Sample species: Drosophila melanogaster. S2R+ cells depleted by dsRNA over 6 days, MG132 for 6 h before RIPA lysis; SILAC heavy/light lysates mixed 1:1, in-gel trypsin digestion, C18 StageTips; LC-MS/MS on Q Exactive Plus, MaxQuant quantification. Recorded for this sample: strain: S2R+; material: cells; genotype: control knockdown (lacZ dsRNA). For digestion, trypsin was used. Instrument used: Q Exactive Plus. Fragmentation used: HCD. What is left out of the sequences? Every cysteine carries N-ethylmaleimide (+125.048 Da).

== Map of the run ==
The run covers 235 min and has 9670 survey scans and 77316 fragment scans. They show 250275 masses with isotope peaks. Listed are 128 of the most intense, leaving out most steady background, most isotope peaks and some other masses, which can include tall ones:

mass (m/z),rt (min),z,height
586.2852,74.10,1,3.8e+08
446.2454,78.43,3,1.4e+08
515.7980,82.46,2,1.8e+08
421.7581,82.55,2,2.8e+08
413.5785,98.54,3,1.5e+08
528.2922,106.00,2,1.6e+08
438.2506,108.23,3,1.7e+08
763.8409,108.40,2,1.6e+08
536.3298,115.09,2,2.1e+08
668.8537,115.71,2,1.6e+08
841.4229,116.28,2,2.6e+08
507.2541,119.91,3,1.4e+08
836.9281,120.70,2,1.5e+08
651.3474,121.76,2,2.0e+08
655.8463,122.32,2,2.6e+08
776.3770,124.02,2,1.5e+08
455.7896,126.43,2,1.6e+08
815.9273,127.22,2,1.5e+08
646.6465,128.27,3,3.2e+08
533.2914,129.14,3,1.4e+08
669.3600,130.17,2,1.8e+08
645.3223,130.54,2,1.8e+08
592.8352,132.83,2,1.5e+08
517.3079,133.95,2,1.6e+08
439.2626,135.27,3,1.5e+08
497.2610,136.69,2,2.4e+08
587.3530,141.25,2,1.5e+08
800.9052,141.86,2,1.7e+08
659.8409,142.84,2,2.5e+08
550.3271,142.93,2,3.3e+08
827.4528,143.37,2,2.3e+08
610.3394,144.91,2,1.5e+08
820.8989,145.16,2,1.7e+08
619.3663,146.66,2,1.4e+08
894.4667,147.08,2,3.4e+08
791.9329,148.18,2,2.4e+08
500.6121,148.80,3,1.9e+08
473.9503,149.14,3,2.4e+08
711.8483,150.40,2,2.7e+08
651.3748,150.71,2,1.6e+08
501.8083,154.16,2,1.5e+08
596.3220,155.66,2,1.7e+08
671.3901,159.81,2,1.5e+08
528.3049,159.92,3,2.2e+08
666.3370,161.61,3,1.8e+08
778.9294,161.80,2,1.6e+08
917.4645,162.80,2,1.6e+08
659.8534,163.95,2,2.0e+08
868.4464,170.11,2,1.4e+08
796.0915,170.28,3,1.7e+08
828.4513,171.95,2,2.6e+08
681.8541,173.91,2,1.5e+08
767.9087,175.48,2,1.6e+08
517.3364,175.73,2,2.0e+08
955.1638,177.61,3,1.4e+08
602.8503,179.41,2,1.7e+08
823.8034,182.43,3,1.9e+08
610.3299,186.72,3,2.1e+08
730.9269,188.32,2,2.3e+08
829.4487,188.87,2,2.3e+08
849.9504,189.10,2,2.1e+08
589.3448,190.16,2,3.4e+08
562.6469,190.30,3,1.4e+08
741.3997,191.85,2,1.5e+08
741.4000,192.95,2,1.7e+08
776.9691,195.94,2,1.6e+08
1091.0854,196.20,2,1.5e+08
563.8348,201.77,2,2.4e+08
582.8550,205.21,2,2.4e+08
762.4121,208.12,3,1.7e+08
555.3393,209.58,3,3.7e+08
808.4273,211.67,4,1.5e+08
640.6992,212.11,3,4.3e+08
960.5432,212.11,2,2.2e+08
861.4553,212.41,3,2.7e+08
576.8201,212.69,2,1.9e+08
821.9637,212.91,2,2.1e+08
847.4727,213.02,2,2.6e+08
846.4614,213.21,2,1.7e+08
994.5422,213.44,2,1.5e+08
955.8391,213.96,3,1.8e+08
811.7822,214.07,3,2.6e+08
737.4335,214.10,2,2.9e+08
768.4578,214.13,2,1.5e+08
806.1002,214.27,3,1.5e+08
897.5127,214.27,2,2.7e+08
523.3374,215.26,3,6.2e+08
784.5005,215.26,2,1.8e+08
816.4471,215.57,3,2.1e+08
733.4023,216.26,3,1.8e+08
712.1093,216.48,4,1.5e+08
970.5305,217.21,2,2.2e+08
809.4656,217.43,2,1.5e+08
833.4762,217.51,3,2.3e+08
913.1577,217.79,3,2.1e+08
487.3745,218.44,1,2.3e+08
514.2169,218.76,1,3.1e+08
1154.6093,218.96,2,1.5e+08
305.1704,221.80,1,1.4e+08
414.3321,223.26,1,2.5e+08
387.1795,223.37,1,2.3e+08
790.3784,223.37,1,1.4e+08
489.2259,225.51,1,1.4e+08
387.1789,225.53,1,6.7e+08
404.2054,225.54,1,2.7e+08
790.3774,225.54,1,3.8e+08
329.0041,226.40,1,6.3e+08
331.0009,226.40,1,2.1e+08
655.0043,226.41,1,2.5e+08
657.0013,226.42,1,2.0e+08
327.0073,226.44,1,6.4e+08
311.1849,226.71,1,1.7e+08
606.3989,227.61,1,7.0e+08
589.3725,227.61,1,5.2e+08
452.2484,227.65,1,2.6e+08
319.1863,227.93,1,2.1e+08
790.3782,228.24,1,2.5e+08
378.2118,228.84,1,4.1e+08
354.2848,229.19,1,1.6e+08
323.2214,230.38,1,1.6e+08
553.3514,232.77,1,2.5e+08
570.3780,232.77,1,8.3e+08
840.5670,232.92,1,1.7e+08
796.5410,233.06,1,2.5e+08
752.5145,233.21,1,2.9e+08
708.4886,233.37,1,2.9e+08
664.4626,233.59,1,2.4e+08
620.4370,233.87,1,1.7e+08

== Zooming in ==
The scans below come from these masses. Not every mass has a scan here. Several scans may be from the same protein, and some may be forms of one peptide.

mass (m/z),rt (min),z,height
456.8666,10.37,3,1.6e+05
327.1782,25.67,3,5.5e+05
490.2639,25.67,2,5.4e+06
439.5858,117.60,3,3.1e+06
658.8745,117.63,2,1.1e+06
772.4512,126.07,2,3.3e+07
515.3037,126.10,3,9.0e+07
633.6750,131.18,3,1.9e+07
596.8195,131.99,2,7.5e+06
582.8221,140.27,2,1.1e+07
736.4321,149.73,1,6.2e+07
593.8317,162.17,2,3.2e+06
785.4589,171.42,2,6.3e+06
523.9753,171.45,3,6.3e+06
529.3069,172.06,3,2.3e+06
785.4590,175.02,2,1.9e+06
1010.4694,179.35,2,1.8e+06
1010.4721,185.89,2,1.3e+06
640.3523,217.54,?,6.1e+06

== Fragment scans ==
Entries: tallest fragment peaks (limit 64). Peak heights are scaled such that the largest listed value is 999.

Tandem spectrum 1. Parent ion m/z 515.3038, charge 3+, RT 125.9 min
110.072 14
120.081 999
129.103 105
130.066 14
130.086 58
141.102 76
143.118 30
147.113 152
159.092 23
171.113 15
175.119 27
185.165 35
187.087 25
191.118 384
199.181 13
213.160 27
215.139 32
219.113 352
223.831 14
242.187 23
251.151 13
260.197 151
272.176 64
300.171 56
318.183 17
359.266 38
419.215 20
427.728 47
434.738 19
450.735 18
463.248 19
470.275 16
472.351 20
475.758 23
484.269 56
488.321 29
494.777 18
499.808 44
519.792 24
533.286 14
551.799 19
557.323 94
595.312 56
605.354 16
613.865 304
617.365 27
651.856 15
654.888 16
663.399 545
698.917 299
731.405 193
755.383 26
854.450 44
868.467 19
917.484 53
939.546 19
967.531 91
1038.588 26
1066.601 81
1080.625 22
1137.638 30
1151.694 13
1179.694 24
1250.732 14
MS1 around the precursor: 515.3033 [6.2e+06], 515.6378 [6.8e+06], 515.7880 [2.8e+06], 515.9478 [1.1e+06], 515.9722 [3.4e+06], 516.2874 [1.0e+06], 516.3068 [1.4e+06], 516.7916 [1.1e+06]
Annotation: 147.11 [y1 +K]; 260.20 [y2 +I]; 359.27 [y3 +V]; 472.35 [y4 +L]; 499.81 [y8 2+]; 557.32 [y9 2+ +D]; 613.87 [y10 2+ +L]; 663.40 [y11 2+ +V]; 698.92 [y12 2+ +A]; 219.11 [b2 +FA]; 318.18 [b3 +V]; 129.10 [y1-H2O]; 130.09 [y1-NH3]; 242.19 [y2-H2O]; 605.35 [y10-NH3 2+]; 654.89 [y11-NH3 2+]; 300.17 [b3-H2O]; 191.12 [a2]; 143.12 [internal-AV-CO]; 171.11 [internal-AV]; 185.17 [internal-VL-CO]; 213.16 [internal-VL]; 120.08 [F immonium]
Matches: {"FAVLDRNQQLVIK": "99%"}
From: Coatomer subunit alpha (alphaCOP, Q9W0B8)

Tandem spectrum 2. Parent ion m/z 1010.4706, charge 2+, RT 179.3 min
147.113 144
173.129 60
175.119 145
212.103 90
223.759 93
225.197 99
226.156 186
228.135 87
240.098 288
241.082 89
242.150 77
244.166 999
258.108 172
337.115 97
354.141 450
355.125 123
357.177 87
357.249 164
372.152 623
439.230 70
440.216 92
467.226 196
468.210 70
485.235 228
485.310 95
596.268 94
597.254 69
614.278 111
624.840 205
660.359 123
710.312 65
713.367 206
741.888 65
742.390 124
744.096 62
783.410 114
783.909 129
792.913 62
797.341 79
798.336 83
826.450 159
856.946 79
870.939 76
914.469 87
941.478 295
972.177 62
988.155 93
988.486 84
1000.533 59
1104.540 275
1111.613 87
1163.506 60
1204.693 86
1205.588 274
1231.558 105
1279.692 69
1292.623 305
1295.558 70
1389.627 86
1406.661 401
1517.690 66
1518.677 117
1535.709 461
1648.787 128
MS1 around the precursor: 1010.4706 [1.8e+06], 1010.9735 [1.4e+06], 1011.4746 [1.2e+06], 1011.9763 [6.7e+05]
Annotation: no ion series assigned
Matches: not identified

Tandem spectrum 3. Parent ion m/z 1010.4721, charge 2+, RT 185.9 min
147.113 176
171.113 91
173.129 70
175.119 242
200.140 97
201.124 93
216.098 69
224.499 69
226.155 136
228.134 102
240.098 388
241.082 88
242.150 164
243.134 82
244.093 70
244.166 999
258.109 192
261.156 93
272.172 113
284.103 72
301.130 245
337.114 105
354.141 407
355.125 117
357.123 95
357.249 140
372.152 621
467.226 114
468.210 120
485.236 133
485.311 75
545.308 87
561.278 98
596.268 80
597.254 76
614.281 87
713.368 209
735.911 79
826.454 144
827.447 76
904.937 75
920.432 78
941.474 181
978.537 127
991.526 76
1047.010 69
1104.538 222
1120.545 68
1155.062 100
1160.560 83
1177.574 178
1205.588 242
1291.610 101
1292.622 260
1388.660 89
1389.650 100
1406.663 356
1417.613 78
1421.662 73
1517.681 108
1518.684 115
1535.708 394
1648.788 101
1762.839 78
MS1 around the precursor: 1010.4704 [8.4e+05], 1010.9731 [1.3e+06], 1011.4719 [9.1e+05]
Annotation: 147.11 [y1 +K]; 244.17 [y2 +P]; 357.25 [y3 +I]; 485.31 [y4 +Q]; 713.37 [y5 +C]; 826.45 [y6 +L]; 941.47 [y7 +D]; 1104.54 [y8 +Y]; 1205.59 [y9 +T]; 1292.62 [y10 +S]; 1406.66 [y11 +N]; 1535.71 [y12 +E]; 1648.79 [y13 +L]; 1762.84 [y14 +N]; 258.11 [b2 +[Acetyl]-TN]; 372.15 [b3 +N]; 485.24 [b4 +L]; 614.28 [b5 +E]; 226.16 [y2-H2O]; 1388.66 [y11-H2O]; 1389.65 [y11-NH3]; 1517.68 [y12-H2O]; 1518.68 [y12-NH3]; 240.10 [b2-H2O]; 241.08 [b2-NH3]; 354.14 [b3-H2O]; 355.13 [b3-NH3]; 467.23 [b4-H2O]; 468.21 [b4-NH3]; 596.27 [b5-H2O]; 597.25 [b5-NH3]; 200.14 [internal-NL-CO]; 216.10 [internal-EN-CO]; 228.13 [internal-NL]; 242.15 [internal-QI]; 243.13 [internal-LE]; 244.09 [internal-EN]; 357.12 [internal-CQ]
Matches: {"[Acetyl]-TNNLENSTYDLCQIPK": "35%"}
From: Coatomer subunit alpha (alphaCOP, Q9W0B8), if the peptide is right

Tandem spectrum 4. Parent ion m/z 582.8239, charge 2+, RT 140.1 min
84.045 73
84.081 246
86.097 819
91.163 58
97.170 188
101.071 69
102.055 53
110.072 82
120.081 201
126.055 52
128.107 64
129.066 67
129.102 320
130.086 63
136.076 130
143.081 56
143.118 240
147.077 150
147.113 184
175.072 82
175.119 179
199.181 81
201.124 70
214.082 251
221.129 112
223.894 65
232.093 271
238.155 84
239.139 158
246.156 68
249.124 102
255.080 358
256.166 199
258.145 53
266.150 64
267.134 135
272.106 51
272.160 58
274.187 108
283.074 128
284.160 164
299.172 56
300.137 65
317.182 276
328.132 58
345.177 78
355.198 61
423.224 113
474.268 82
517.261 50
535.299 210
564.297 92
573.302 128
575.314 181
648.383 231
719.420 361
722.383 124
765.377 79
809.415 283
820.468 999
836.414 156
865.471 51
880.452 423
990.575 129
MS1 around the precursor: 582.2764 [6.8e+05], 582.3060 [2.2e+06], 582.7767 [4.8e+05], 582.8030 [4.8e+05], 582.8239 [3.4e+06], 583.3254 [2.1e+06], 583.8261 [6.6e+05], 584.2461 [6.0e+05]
Annotation: 175.12 [y1 +R]; 246.16 [y2 +A]; 535.30 [y4 +W[Trp->Kynurenin]V]; 648.38 [y5 +I]; 719.42 [y6 +A]; 820.47 [y7 +T]; 990.58 [y9 +GI]; 175.07 [b2 +SS]; 232.09 [b3 +G]; 345.18 [b4 +I]; 517.26 [b6 +TA]; 214.08 [b3-H2O]; 147.08 [a2]; 317.18 [a4]; 258.15 [internal-SGI]; 272.16 [internal-GIT]; 474.27 [internal-AIW[Trp->Kynurenin]V]; 86.10 [L/I immonium]
Matches: {"SSGITAIW[Trp->Kynurenin]VAR": "90%"}
From: Coatomer subunit alpha (alphaCOP, Q9W0B8)

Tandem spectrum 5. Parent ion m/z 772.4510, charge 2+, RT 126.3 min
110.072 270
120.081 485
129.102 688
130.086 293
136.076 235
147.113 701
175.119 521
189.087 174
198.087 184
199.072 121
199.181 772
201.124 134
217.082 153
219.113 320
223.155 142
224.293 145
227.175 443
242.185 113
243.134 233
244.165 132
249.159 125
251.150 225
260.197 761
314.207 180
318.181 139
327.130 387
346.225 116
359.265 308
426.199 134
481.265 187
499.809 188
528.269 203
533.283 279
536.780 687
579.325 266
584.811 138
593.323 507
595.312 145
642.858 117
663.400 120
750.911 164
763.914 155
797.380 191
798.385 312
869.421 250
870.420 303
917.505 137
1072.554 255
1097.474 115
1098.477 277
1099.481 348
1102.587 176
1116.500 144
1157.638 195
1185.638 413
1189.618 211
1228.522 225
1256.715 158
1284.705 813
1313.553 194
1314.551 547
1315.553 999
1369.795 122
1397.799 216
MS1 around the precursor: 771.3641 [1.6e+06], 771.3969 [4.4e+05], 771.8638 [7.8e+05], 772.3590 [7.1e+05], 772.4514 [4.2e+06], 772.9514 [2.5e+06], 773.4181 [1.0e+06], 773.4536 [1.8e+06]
Same neutral mass as scan 1, at another charge and at about the same time. Shared peaks include scan 1's b2, b3, y1, y2, y3, y8 2+ and y11 2+.
Annotation: 147.11 [y1 +K]; 260.20 [y2 +I]; 359.27 [y3 +V]; 499.81 [y8 2+]; 663.40 [y11 2+ +VLD]; 219.11 [b2 +FA]; 318.18 [b3 +V]; 1072.55 [b9]; 536.78 [b9 2+]; 1185.64 [b10 +L]; 593.32 [b10 2+]; 1284.71 [b11 +V]; 642.86 [b11 2+]; 1397.80 [b12 +I]; 129.10 [y1-H2O]; 130.09 [y1-NH3]; 242.19 [y2-H2O]; 528.27 [b9-NH3 2+]; 584.81 [b10-NH3 2+]; 1157.64 [a10]; 1256.72 [a11]; 1369.80 [a12]; 120.08 [F immonium]
Matches: {"FAVLDRNQQLVIK": "99%"}
From: Coatomer subunit alpha (alphaCOP, Q9W0B8)

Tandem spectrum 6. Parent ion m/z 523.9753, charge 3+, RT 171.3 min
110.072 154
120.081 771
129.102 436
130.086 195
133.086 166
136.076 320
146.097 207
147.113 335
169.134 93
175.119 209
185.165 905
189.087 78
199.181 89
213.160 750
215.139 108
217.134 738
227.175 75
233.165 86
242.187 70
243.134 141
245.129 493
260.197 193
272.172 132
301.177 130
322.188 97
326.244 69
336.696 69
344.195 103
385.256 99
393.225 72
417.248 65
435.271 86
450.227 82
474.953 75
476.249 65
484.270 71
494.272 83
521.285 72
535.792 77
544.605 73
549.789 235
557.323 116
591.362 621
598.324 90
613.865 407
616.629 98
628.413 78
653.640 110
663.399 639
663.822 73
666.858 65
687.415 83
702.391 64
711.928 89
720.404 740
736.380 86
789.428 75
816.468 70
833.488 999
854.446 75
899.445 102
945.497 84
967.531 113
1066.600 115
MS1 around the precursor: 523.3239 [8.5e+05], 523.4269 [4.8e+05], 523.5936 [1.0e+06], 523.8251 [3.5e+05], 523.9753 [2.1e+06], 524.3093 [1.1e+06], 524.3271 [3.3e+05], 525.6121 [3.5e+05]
Against scan 1, the neutral mass is about 26.01 Da heavier. Recurring here: scan 1's y1, y2, y9 2+, y10 2+ and y11 2+. Moved by the same mass: scan 1's b2 to 245.13, b3 to 344.20.
Annotation: 147.11 [y1 +K]; 260.20 [y2 +I]; 557.32 [y9 2+]; 613.87 [y10 2+ +L]; 663.40 [y11 2+ +V]; 245.13 [b2 +[Delta:H(2)C(2)]-FA]; 344.20 [b3 +V]; 549.79 [b9 2+]; 129.10 [y1-H2O]; 130.09 [y1-NH3]; 242.19 [y2-H2O]; 146.10 [a1]; 217.13 [a2]; 326.24 [internal-LVI]; 120.08 [F immonium]
Matches: {"[Delta:H(2)C(2)]-FAVLDRNQQLVIK": "65%"}
From: Coatomer subunit alpha (alphaCOP, Q9W0B8), if the peptide is right

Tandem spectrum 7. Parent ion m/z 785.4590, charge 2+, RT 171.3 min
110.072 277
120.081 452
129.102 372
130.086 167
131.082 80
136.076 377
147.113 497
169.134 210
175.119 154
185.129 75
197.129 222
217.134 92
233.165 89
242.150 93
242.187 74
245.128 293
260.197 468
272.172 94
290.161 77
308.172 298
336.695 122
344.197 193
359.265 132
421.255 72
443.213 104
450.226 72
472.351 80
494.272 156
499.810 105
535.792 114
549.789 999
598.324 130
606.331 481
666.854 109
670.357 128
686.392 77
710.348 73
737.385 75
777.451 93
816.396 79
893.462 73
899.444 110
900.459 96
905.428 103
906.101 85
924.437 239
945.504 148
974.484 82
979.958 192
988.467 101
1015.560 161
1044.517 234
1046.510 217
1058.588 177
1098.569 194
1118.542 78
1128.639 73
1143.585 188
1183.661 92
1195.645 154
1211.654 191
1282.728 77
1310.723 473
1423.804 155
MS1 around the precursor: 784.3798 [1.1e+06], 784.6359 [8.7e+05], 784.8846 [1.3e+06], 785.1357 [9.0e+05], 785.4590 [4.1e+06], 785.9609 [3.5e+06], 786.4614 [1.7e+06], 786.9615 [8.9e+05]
Against scan 1, the neutral mass is about 26.01 Da heavier. Shared peaks include scan 1's y1, y2, y3, y4 and y8 2+. Moved by the same mass: scan 1's b2 to 245.13, b3 to 344.20.
Annotation: 147.11 [y1 +K]; 260.20 [y2 +I]; 359.27 [y3 +V]; 472.35 [y4 +L]; 499.81 [y8 2+]; 245.13 [b2 +[Delta:H(2)C(2)]-FA]; 344.20 [b3 +V]; 1098.57 [b9]; 549.79 [b9 2+]; 1211.65 [b10 +L]; 606.33 [b10 2+]; 1310.72 [b11 +V]; 1423.80 [b12 +I]; 129.10 [y1-H2O]; 130.09 [y1-NH3]; 242.19 [y2-H2O]; 217.13 [a2]; 1183.66 [a10]; 1282.73 [a11]; 242.15 [internal-QL]; 120.08 [F immonium]
Matches: {"[Delta:H(2)C(2)]-FAVLDRNQQLVIK": "80%"}
From: Coatomer subunit alpha (alphaCOP, Q9W0B8), if the peptide is right

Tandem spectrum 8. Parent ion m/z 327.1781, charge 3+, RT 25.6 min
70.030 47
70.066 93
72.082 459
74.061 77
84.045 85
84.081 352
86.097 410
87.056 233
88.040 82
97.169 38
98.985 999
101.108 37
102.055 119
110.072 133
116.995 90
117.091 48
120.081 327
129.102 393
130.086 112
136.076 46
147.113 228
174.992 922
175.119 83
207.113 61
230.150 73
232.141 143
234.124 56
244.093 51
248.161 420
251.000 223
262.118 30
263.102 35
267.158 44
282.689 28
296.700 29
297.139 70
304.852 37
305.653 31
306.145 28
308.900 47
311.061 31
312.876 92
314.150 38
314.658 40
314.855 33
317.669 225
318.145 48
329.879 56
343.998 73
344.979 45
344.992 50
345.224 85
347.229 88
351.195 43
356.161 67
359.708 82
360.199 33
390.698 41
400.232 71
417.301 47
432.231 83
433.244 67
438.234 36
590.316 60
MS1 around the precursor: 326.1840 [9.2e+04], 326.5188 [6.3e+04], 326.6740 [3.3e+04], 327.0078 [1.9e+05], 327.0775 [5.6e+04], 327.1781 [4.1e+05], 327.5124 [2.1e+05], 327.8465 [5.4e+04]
Annotation: 147.11 [y1 +K]; 74.06 [y1 2+]; 248.16 [y2 +T]; 347.23 [y3 +V]; 590.32 [y5 +NE]; 359.71 [y6 2+ +K]; 433.24 [y7 2+ +F]; 262.12 [b2 +NF]; 129.10 [y1-H2O]; 130.09 [y1-NH3]; 230.15 [y2-H2O]; 351.20 [y6-NH3 2+]; 87.06 [a1]; 234.12 [a2]; 72.08 [V immonium]; 84.05 [E-H2O immonium]; 84.08 [K-NH3 immonium]; 101.11 [K immonium]; 102.06 [E immonium]; 120.08 [F immonium]
Matches: {"NFKNEVTK": "99%"}
From: Coatomer subunit alpha (alphaCOP, Q9W0B8)

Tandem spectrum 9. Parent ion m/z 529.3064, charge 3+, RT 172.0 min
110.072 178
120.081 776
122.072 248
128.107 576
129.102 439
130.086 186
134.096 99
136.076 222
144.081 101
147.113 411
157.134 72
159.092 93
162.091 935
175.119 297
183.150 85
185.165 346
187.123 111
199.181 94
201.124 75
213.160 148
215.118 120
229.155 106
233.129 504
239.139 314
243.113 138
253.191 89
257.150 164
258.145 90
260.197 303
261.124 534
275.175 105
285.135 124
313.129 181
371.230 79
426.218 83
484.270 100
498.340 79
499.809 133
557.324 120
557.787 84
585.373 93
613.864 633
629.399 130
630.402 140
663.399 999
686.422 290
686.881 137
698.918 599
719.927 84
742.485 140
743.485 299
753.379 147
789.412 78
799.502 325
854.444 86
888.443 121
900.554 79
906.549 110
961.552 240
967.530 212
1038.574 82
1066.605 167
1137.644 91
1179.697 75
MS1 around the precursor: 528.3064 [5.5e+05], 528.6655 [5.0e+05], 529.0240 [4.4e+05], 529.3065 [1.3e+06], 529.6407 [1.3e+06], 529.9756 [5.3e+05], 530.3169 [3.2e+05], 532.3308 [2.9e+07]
Compared with scan 1, this peptide measures about 42.01 Da heavier. The peaks in common include that scan's y1, y2, y8 2+, y9 2+, y10 2+, y11 2+ and y12 2+. Moved by the same mass: that scan's b2 to 261.12.
Annotation: 147.11 [y1 +K]; 260.20 [y2 +I]; 499.81 [y8 2+]; 557.32 [y9 2+ +D]; 613.86 [y10 2+ +L]; 663.40 [y11 2+ +V]; 698.92 [y12 2+ +A]; 261.12 [b2 +[Acetyl]-FA]; 557.79 [b9 2+]; 129.10 [y1-H2O]; 130.09 [y1-NH3]; 243.11 [b2-H2O]; 162.09 [a1]; 233.13 [a2]; 185.17 [internal-VL-CO]; 213.16 [internal-VL]; 120.08 [F immonium]
Matches: {"[Acetyl]-FAVLDRNQQLVIK": "80%"}
From: Coatomer subunit alpha (alphaCOP, Q9W0B8), if the peptide is right

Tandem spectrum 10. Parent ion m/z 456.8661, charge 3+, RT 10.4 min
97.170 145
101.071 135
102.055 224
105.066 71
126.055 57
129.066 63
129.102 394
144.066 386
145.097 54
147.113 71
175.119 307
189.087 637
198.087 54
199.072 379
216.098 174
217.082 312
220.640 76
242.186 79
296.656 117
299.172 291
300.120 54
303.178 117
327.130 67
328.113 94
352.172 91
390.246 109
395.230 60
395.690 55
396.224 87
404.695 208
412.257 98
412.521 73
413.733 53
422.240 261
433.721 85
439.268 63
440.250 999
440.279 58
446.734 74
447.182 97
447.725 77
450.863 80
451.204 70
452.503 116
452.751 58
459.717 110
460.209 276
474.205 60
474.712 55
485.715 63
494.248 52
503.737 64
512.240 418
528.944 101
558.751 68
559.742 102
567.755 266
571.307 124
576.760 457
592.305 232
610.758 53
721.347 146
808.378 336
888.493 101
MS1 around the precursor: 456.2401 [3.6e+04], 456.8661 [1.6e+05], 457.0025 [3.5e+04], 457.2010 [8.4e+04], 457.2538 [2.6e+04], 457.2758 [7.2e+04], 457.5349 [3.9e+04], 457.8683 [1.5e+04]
Annotation: 175.12 [y1 +R]; 390.25 [y3 +SK]; 592.31 [y5 +SD]; 296.66 [y5 2+]; 721.35 [y6 +E]; 808.38 [y7 +S]; 404.70 [y7 2+]; 512.24 [y9 2+ +SQ]; 576.76 [y10 2+ +E]; 217.08 [b2 +DT]; 352.17 [y6-H2O 2+]; 395.69 [y7-H2O 2+]; 459.72 [y8-H2O 2+]; 460.21 [y8-NH3 2+]; 567.76 [y10-H2O 2+]; 199.07 [b2-H2O]; 328.11 [b3-H2O]; 189.09 [a2]; 450.86 [parent-H2O 3+]; 198.09 [internal-SQ-H2O]; 216.10 [internal-SQ]; 101.07 [Q immonium]; 102.06 [E immonium]
Matches: {"DTESQSESDSKR": "99%"}
From: Coatomer subunit alpha (alphaCOP, Q9W0B8)

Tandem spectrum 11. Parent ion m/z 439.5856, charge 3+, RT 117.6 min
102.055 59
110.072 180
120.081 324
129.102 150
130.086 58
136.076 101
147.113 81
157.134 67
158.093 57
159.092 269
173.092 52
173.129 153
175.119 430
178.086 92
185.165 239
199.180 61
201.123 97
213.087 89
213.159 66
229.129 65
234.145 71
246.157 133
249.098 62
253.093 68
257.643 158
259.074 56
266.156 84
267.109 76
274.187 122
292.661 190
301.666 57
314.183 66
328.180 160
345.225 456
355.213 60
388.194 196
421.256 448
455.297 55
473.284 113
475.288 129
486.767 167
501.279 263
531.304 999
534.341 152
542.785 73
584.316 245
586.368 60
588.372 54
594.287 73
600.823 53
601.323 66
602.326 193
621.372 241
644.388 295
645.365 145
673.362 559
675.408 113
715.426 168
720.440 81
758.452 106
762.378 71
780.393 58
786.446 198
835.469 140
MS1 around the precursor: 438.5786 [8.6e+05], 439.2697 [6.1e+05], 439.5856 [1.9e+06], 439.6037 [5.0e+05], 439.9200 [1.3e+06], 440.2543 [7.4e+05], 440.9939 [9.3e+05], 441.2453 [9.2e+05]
Annotation: 175.12 [y1 +R]; 246.16 [y2 +A]; 345.23 [y3 +V]; 531.30 [y4 +W]; 266.16 [y4 2+]; 644.39 [y5 +I]; 715.43 [y6 +A]; 388.19 [b4]; 501.28 [b5 +I]; 602.33 [b6 +T]; 301.67 [b6 2+]; 673.36 [b7 +A]; 786.45 [b8 +I]; 486.77 [b9 2+ +W]; 158.09 [y1-NH3]; 229.13 [y2-NH3]; 257.64 [y4-NH3 2+]; 314.18 [y5-NH3 2+]; 584.32 [b6-H2O]; 292.66 [b6-H2O 2+]; 328.18 [b7-H2O 2+]; 473.28 [a5]; 645.37 [a7]; 758.45 [a8]; 173.09 [internal-TA]; 159.09 [W immonium]
Matches: {"RSSGITAIWVAR": "99%"}
From: Coatomer subunit alpha (alphaCOP, Q9W0B8)

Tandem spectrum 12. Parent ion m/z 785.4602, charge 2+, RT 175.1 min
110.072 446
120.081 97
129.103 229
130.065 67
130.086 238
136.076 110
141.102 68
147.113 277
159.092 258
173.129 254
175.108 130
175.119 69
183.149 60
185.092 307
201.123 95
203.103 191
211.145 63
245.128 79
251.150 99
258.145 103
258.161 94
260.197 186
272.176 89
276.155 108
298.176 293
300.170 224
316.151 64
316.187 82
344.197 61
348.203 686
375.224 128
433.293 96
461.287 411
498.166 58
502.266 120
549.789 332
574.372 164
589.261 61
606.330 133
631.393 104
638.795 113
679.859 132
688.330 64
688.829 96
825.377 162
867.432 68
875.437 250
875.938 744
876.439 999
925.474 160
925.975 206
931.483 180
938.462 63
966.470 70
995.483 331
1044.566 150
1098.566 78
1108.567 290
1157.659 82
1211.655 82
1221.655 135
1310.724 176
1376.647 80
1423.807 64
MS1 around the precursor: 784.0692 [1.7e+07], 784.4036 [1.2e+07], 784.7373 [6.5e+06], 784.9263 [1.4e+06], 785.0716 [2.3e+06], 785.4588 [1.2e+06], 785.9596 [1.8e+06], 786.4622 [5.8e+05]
Compared with scan 1, the neutral mass is about 26.02 Da heavier. Shared peaks include scan 1's y1 and y2. Moved by the same mass: that scan's b2 to 245.13, b3 to 344.20.
Annotation: 147.11 [y1 +K]; 260.20 [y2 +I]; 245.13 [b2 +[Delta:H(2)C(2)]-FA]; 344.20 [b3 +V]; 1098.57 [b9]; 549.79 [b9 2+]; 1211.66 [b10 +L]; 606.33 [b10 2+]; 1310.72 [b11 +V]; 1423.81 [b12 +I]; 129.10 [y1-H2O]; 130.09 [y1-NH3]; 120.08 [F immonium]
Matches: {"[Delta:H(2)C(2)]-FAVLDRNQQLVIK": "80%"}
From: Coatomer subunit alpha (alphaCOP, Q9W0B8), if the peptide is right

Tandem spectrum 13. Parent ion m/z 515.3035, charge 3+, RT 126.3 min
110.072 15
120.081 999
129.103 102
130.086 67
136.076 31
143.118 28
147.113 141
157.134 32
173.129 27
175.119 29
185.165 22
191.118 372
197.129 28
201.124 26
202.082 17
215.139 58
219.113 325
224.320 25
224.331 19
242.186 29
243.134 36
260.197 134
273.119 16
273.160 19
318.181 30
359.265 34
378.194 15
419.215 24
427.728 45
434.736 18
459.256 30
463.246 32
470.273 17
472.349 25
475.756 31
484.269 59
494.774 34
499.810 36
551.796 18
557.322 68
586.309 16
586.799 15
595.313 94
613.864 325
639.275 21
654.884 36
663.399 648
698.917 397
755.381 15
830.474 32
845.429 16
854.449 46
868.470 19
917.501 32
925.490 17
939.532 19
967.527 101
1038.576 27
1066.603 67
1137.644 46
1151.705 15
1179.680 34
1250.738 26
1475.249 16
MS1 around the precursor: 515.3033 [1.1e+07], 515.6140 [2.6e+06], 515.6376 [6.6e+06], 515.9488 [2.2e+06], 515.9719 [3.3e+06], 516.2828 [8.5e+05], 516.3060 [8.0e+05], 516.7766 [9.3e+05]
The same precursor as scan 1 and at about the same time. The peaks in common include scan 1's y2, y3, y4, y8 2+, y9 2+, y10 2+, y11 2+ and y12 2+.
Annotation: 147.11 [y1 +K]; 260.20 [y2 +I]; 359.27 [y3 +V]; 472.35 [y4 +L]; 499.81 [y8 2+]; 557.32 [y9 2+ +D]; 613.86 [y10 2+ +L]; 663.40 [y11 2+ +V]; 698.92 [y12 2+ +A]; 219.11 [b2 +FA]; 318.18 [b3 +V]; 129.10 [y1-H2O]; 130.09 [y1-NH3]; 242.19 [y2-H2O]; 654.88 [y11-NH3 2+]; 191.12 [a2]; 120.08 [F immonium]
Matches: {"FAVLDRNQQLVIK": "99%"}
From: Coatomer subunit alpha (alphaCOP, Q9W0B8)

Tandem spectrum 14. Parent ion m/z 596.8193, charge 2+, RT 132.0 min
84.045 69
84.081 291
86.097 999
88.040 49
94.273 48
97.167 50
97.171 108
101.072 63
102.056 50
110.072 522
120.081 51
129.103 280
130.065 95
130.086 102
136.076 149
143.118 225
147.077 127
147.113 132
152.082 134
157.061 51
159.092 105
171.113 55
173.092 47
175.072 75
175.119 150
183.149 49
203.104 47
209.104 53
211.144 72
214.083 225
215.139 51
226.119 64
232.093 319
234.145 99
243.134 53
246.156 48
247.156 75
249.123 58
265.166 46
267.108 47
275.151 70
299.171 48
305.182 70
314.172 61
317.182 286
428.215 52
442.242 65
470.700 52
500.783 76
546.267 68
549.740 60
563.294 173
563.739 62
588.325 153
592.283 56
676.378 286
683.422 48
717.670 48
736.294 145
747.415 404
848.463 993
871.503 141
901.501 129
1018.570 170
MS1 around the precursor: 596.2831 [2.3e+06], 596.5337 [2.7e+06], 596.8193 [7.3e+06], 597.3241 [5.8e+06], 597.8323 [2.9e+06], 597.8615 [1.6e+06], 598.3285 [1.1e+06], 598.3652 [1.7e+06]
Relative to scan 4, this peptide measures about 27.99 Da heavier. The peaks in common include that scan's b2, b3, y1 and y2. Shifted by that mass: scan 4's y4 to 563.29, y5 to 676.38, y6 to 747.42, y7 to 848.46, y9 to 1018.57.
Annotation: 175.12 [y1 +R]; 246.16 [y2 +A]; 563.29 [y4 +W[Dioxidation]V]; 676.38 [y5 +I]; 747.42 [y6 +A]; 848.46 [y7 +T]; 1018.57 [y9 +GI]; 175.07 [b2 +SS]; 232.09 [b3 +G]; 546.27 [y4-NH3]; 500.78 [y9-H2O 2+]; 157.06 [b2-H2O]; 214.08 [b3-H2O]; 428.22 [b5-H2O]; 147.08 [a2]; 143.12 [internal-GI-CO]; 171.11 [internal-GI]; 173.09 [internal-TA]; 215.14 [internal-IT]; 86.10 [L/I immonium]; 159.09 [W immonium]
Matches: {"SSGITAIW[Dioxidation]VAR": "90%"}
From: Coatomer subunit alpha (alphaCOP, Q9W0B8)

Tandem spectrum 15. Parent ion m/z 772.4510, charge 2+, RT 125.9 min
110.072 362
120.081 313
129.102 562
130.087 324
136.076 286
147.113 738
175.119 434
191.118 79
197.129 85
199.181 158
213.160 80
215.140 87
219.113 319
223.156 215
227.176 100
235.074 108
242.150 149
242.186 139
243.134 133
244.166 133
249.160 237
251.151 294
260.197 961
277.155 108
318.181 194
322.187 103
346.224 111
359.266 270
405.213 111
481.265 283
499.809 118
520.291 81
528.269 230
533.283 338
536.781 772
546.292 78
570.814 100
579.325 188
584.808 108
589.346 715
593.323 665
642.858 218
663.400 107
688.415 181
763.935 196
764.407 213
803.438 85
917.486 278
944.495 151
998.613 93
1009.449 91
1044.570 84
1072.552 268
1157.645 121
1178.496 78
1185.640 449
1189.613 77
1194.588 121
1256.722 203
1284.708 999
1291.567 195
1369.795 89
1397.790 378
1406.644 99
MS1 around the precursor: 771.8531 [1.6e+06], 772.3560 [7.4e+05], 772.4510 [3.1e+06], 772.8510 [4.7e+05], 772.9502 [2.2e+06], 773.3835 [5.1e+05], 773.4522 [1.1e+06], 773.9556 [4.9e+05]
Same precursor as scan 5 and at about the same time. Shared peaks include scan 5's b11, b11 2+, b12, y1, y2, y3, y8 2+ and y11 2+.
Annotation: 147.11 [y1 +K]; 260.20 [y2 +I]; 359.27 [y3 +V]; 998.61 [y8]; 499.81 [y8 2+]; 663.40 [y11 2+ +VLD]; 219.11 [b2 +FA]; 318.18 [b3 +V]; 546.29 [b5 +LD]; 944.50 [b8 +RNQ]; 1072.55 [b9 +Q]; 536.78 [b9 2+]; 1185.64 [b10 +L]; 593.32 [b10 2+]; 1284.71 [b11 +V]; 642.86 [b11 2+]; 1397.79 [b12 +I]; 129.10 [y1-H2O]; 130.09 [y1-NH3]; 242.19 [y2-H2O]; 528.27 [b9-NH3 2+]; 584.81 [b10-NH3 2+]; 191.12 [a2]; 1157.65 [a10]; 1369.80 [a12]; 763.94 [parent-NH3 2+]; 213.16 [internal-VL]; 242.15 [internal-QL]; 120.08 [F immonium]
Matches: {"FAVLDRNQQLVIK": "99%"}
From: Coatomer subunit alpha (alphaCOP, Q9W0B8)

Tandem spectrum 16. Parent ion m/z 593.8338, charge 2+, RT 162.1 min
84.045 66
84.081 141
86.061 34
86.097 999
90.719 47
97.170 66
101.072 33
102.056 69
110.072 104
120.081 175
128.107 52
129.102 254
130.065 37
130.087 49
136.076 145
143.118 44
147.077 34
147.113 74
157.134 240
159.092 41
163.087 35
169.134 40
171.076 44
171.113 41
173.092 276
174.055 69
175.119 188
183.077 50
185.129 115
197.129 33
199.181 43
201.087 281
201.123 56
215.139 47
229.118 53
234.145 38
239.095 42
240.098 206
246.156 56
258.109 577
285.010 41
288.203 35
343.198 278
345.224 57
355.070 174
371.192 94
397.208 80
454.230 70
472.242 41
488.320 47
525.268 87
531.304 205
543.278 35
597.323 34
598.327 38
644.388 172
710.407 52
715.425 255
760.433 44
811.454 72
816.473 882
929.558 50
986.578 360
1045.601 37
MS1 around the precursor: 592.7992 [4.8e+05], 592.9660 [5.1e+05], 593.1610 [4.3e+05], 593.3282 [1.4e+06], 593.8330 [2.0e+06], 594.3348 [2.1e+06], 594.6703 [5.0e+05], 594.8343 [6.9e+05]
Compared with scan 11, this peptide measures about 130.08 Da lighter. Recurring here: that scan's y1, y2, y3, y4, y5 and y6. Shifted by that mass: scan 11's b4 to 258.11 (b3 here), b5 to 371.19 (b4 here), b6 to 472.24 (b5 here), b7 to 543.28 (b6 here).
Annotation: 175.12 [y1 +R]; 246.16 [y2 +A]; 345.22 [y3 +V]; 531.30 [y4 +W]; 644.39 [y5 +I]; 715.43 [y6 +A]; 816.47 [y7 +T]; 929.56 [y8 +I]; 986.58 [y9 +G]; 201.09 [b2 +[Delta:H(2)C(2)]-SS]; 258.11 [b3 +G]; 371.19 [b4 +I]; 472.24 [b5 +T]; 543.28 [b6 +A]; 183.08 [b2-H2O]; 240.10 [b3-H2O]; 454.23 [b5-H2O]; 525.27 [b6-H2O]; 86.06 [a1]; 173.09 [a2]; 343.20 [a4]; 143.12 [internal-GI-CO]; 157.13 [internal-AI-CO]; 171.11 [internal-GI]; 185.13 [internal-AI]; 197.13 [internal-IT-H2O]; 215.14 [internal-IT]; 86.10 [L/I immonium]; 159.09 [W immonium]
Matches: {"[Delta:H(2)C(2)]-SSGITAIWVAR": "80%"}
From: Coatomer subunit alpha (alphaCOP, Q9W0B8), if the peptide is right

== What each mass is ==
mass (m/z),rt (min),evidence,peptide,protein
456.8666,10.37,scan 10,DTESQSESDSKR,alphaCOP
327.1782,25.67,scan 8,NFKNEVTK,alphaCOP
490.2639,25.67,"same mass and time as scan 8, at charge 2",NFKNEVTK,alphaCOP
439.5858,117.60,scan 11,RSSGITAIWVAR,alphaCOP
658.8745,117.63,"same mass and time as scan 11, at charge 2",RSSGITAIWVAR,alphaCOP
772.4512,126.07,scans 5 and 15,FAVLDRNQQLVIK,alphaCOP
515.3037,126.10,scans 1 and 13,FAVLDRNQQLVIK,alphaCOP
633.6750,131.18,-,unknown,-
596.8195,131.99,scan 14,SSGITAIW[Dioxidation]VAR,alphaCOP
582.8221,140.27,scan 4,SSGITAIW[Trp->Kynurenin]VAR,alphaCOP
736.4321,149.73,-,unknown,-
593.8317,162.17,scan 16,[Delta:H(2)C(2)]-SSGITAIWVAR (uncertain),"alphaCOP, if the peptide is right"
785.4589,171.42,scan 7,[Delta:H(2)C(2)]-FAVLDRNQQLVIK (uncertain),"alphaCOP, if the peptide is right"
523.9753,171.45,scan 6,[Delta:H(2)C(2)]-FAVLDRNQQLVIK (uncertain),"alphaCOP, if the peptide is right"
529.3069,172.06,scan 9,[Acetyl]-FAVLDRNQQLVIK (uncertain),"alphaCOP, if the peptide is right"
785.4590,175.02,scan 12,[Delta:H(2)C(2)]-FAVLDRNQQLVIK (uncertain),"alphaCOP, if the peptide is right"
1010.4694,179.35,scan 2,unknown,-
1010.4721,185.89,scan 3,[Acetyl]-TNNLENSTYDLCQIPK (only a guess),"alphaCOP, if the peptide is right"
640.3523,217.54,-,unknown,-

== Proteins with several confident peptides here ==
- Scans 1, 4, 5, 8, 10, 11, 13, 14 and 15: 5 peptides of Coatomer subunit alpha (alphaCOP, Q9W0B8). These scans cover residues 401-423 and 426-446 of its 1234 residues. Scans 3, 6, 7, 9, 12 and 16 may belong here too.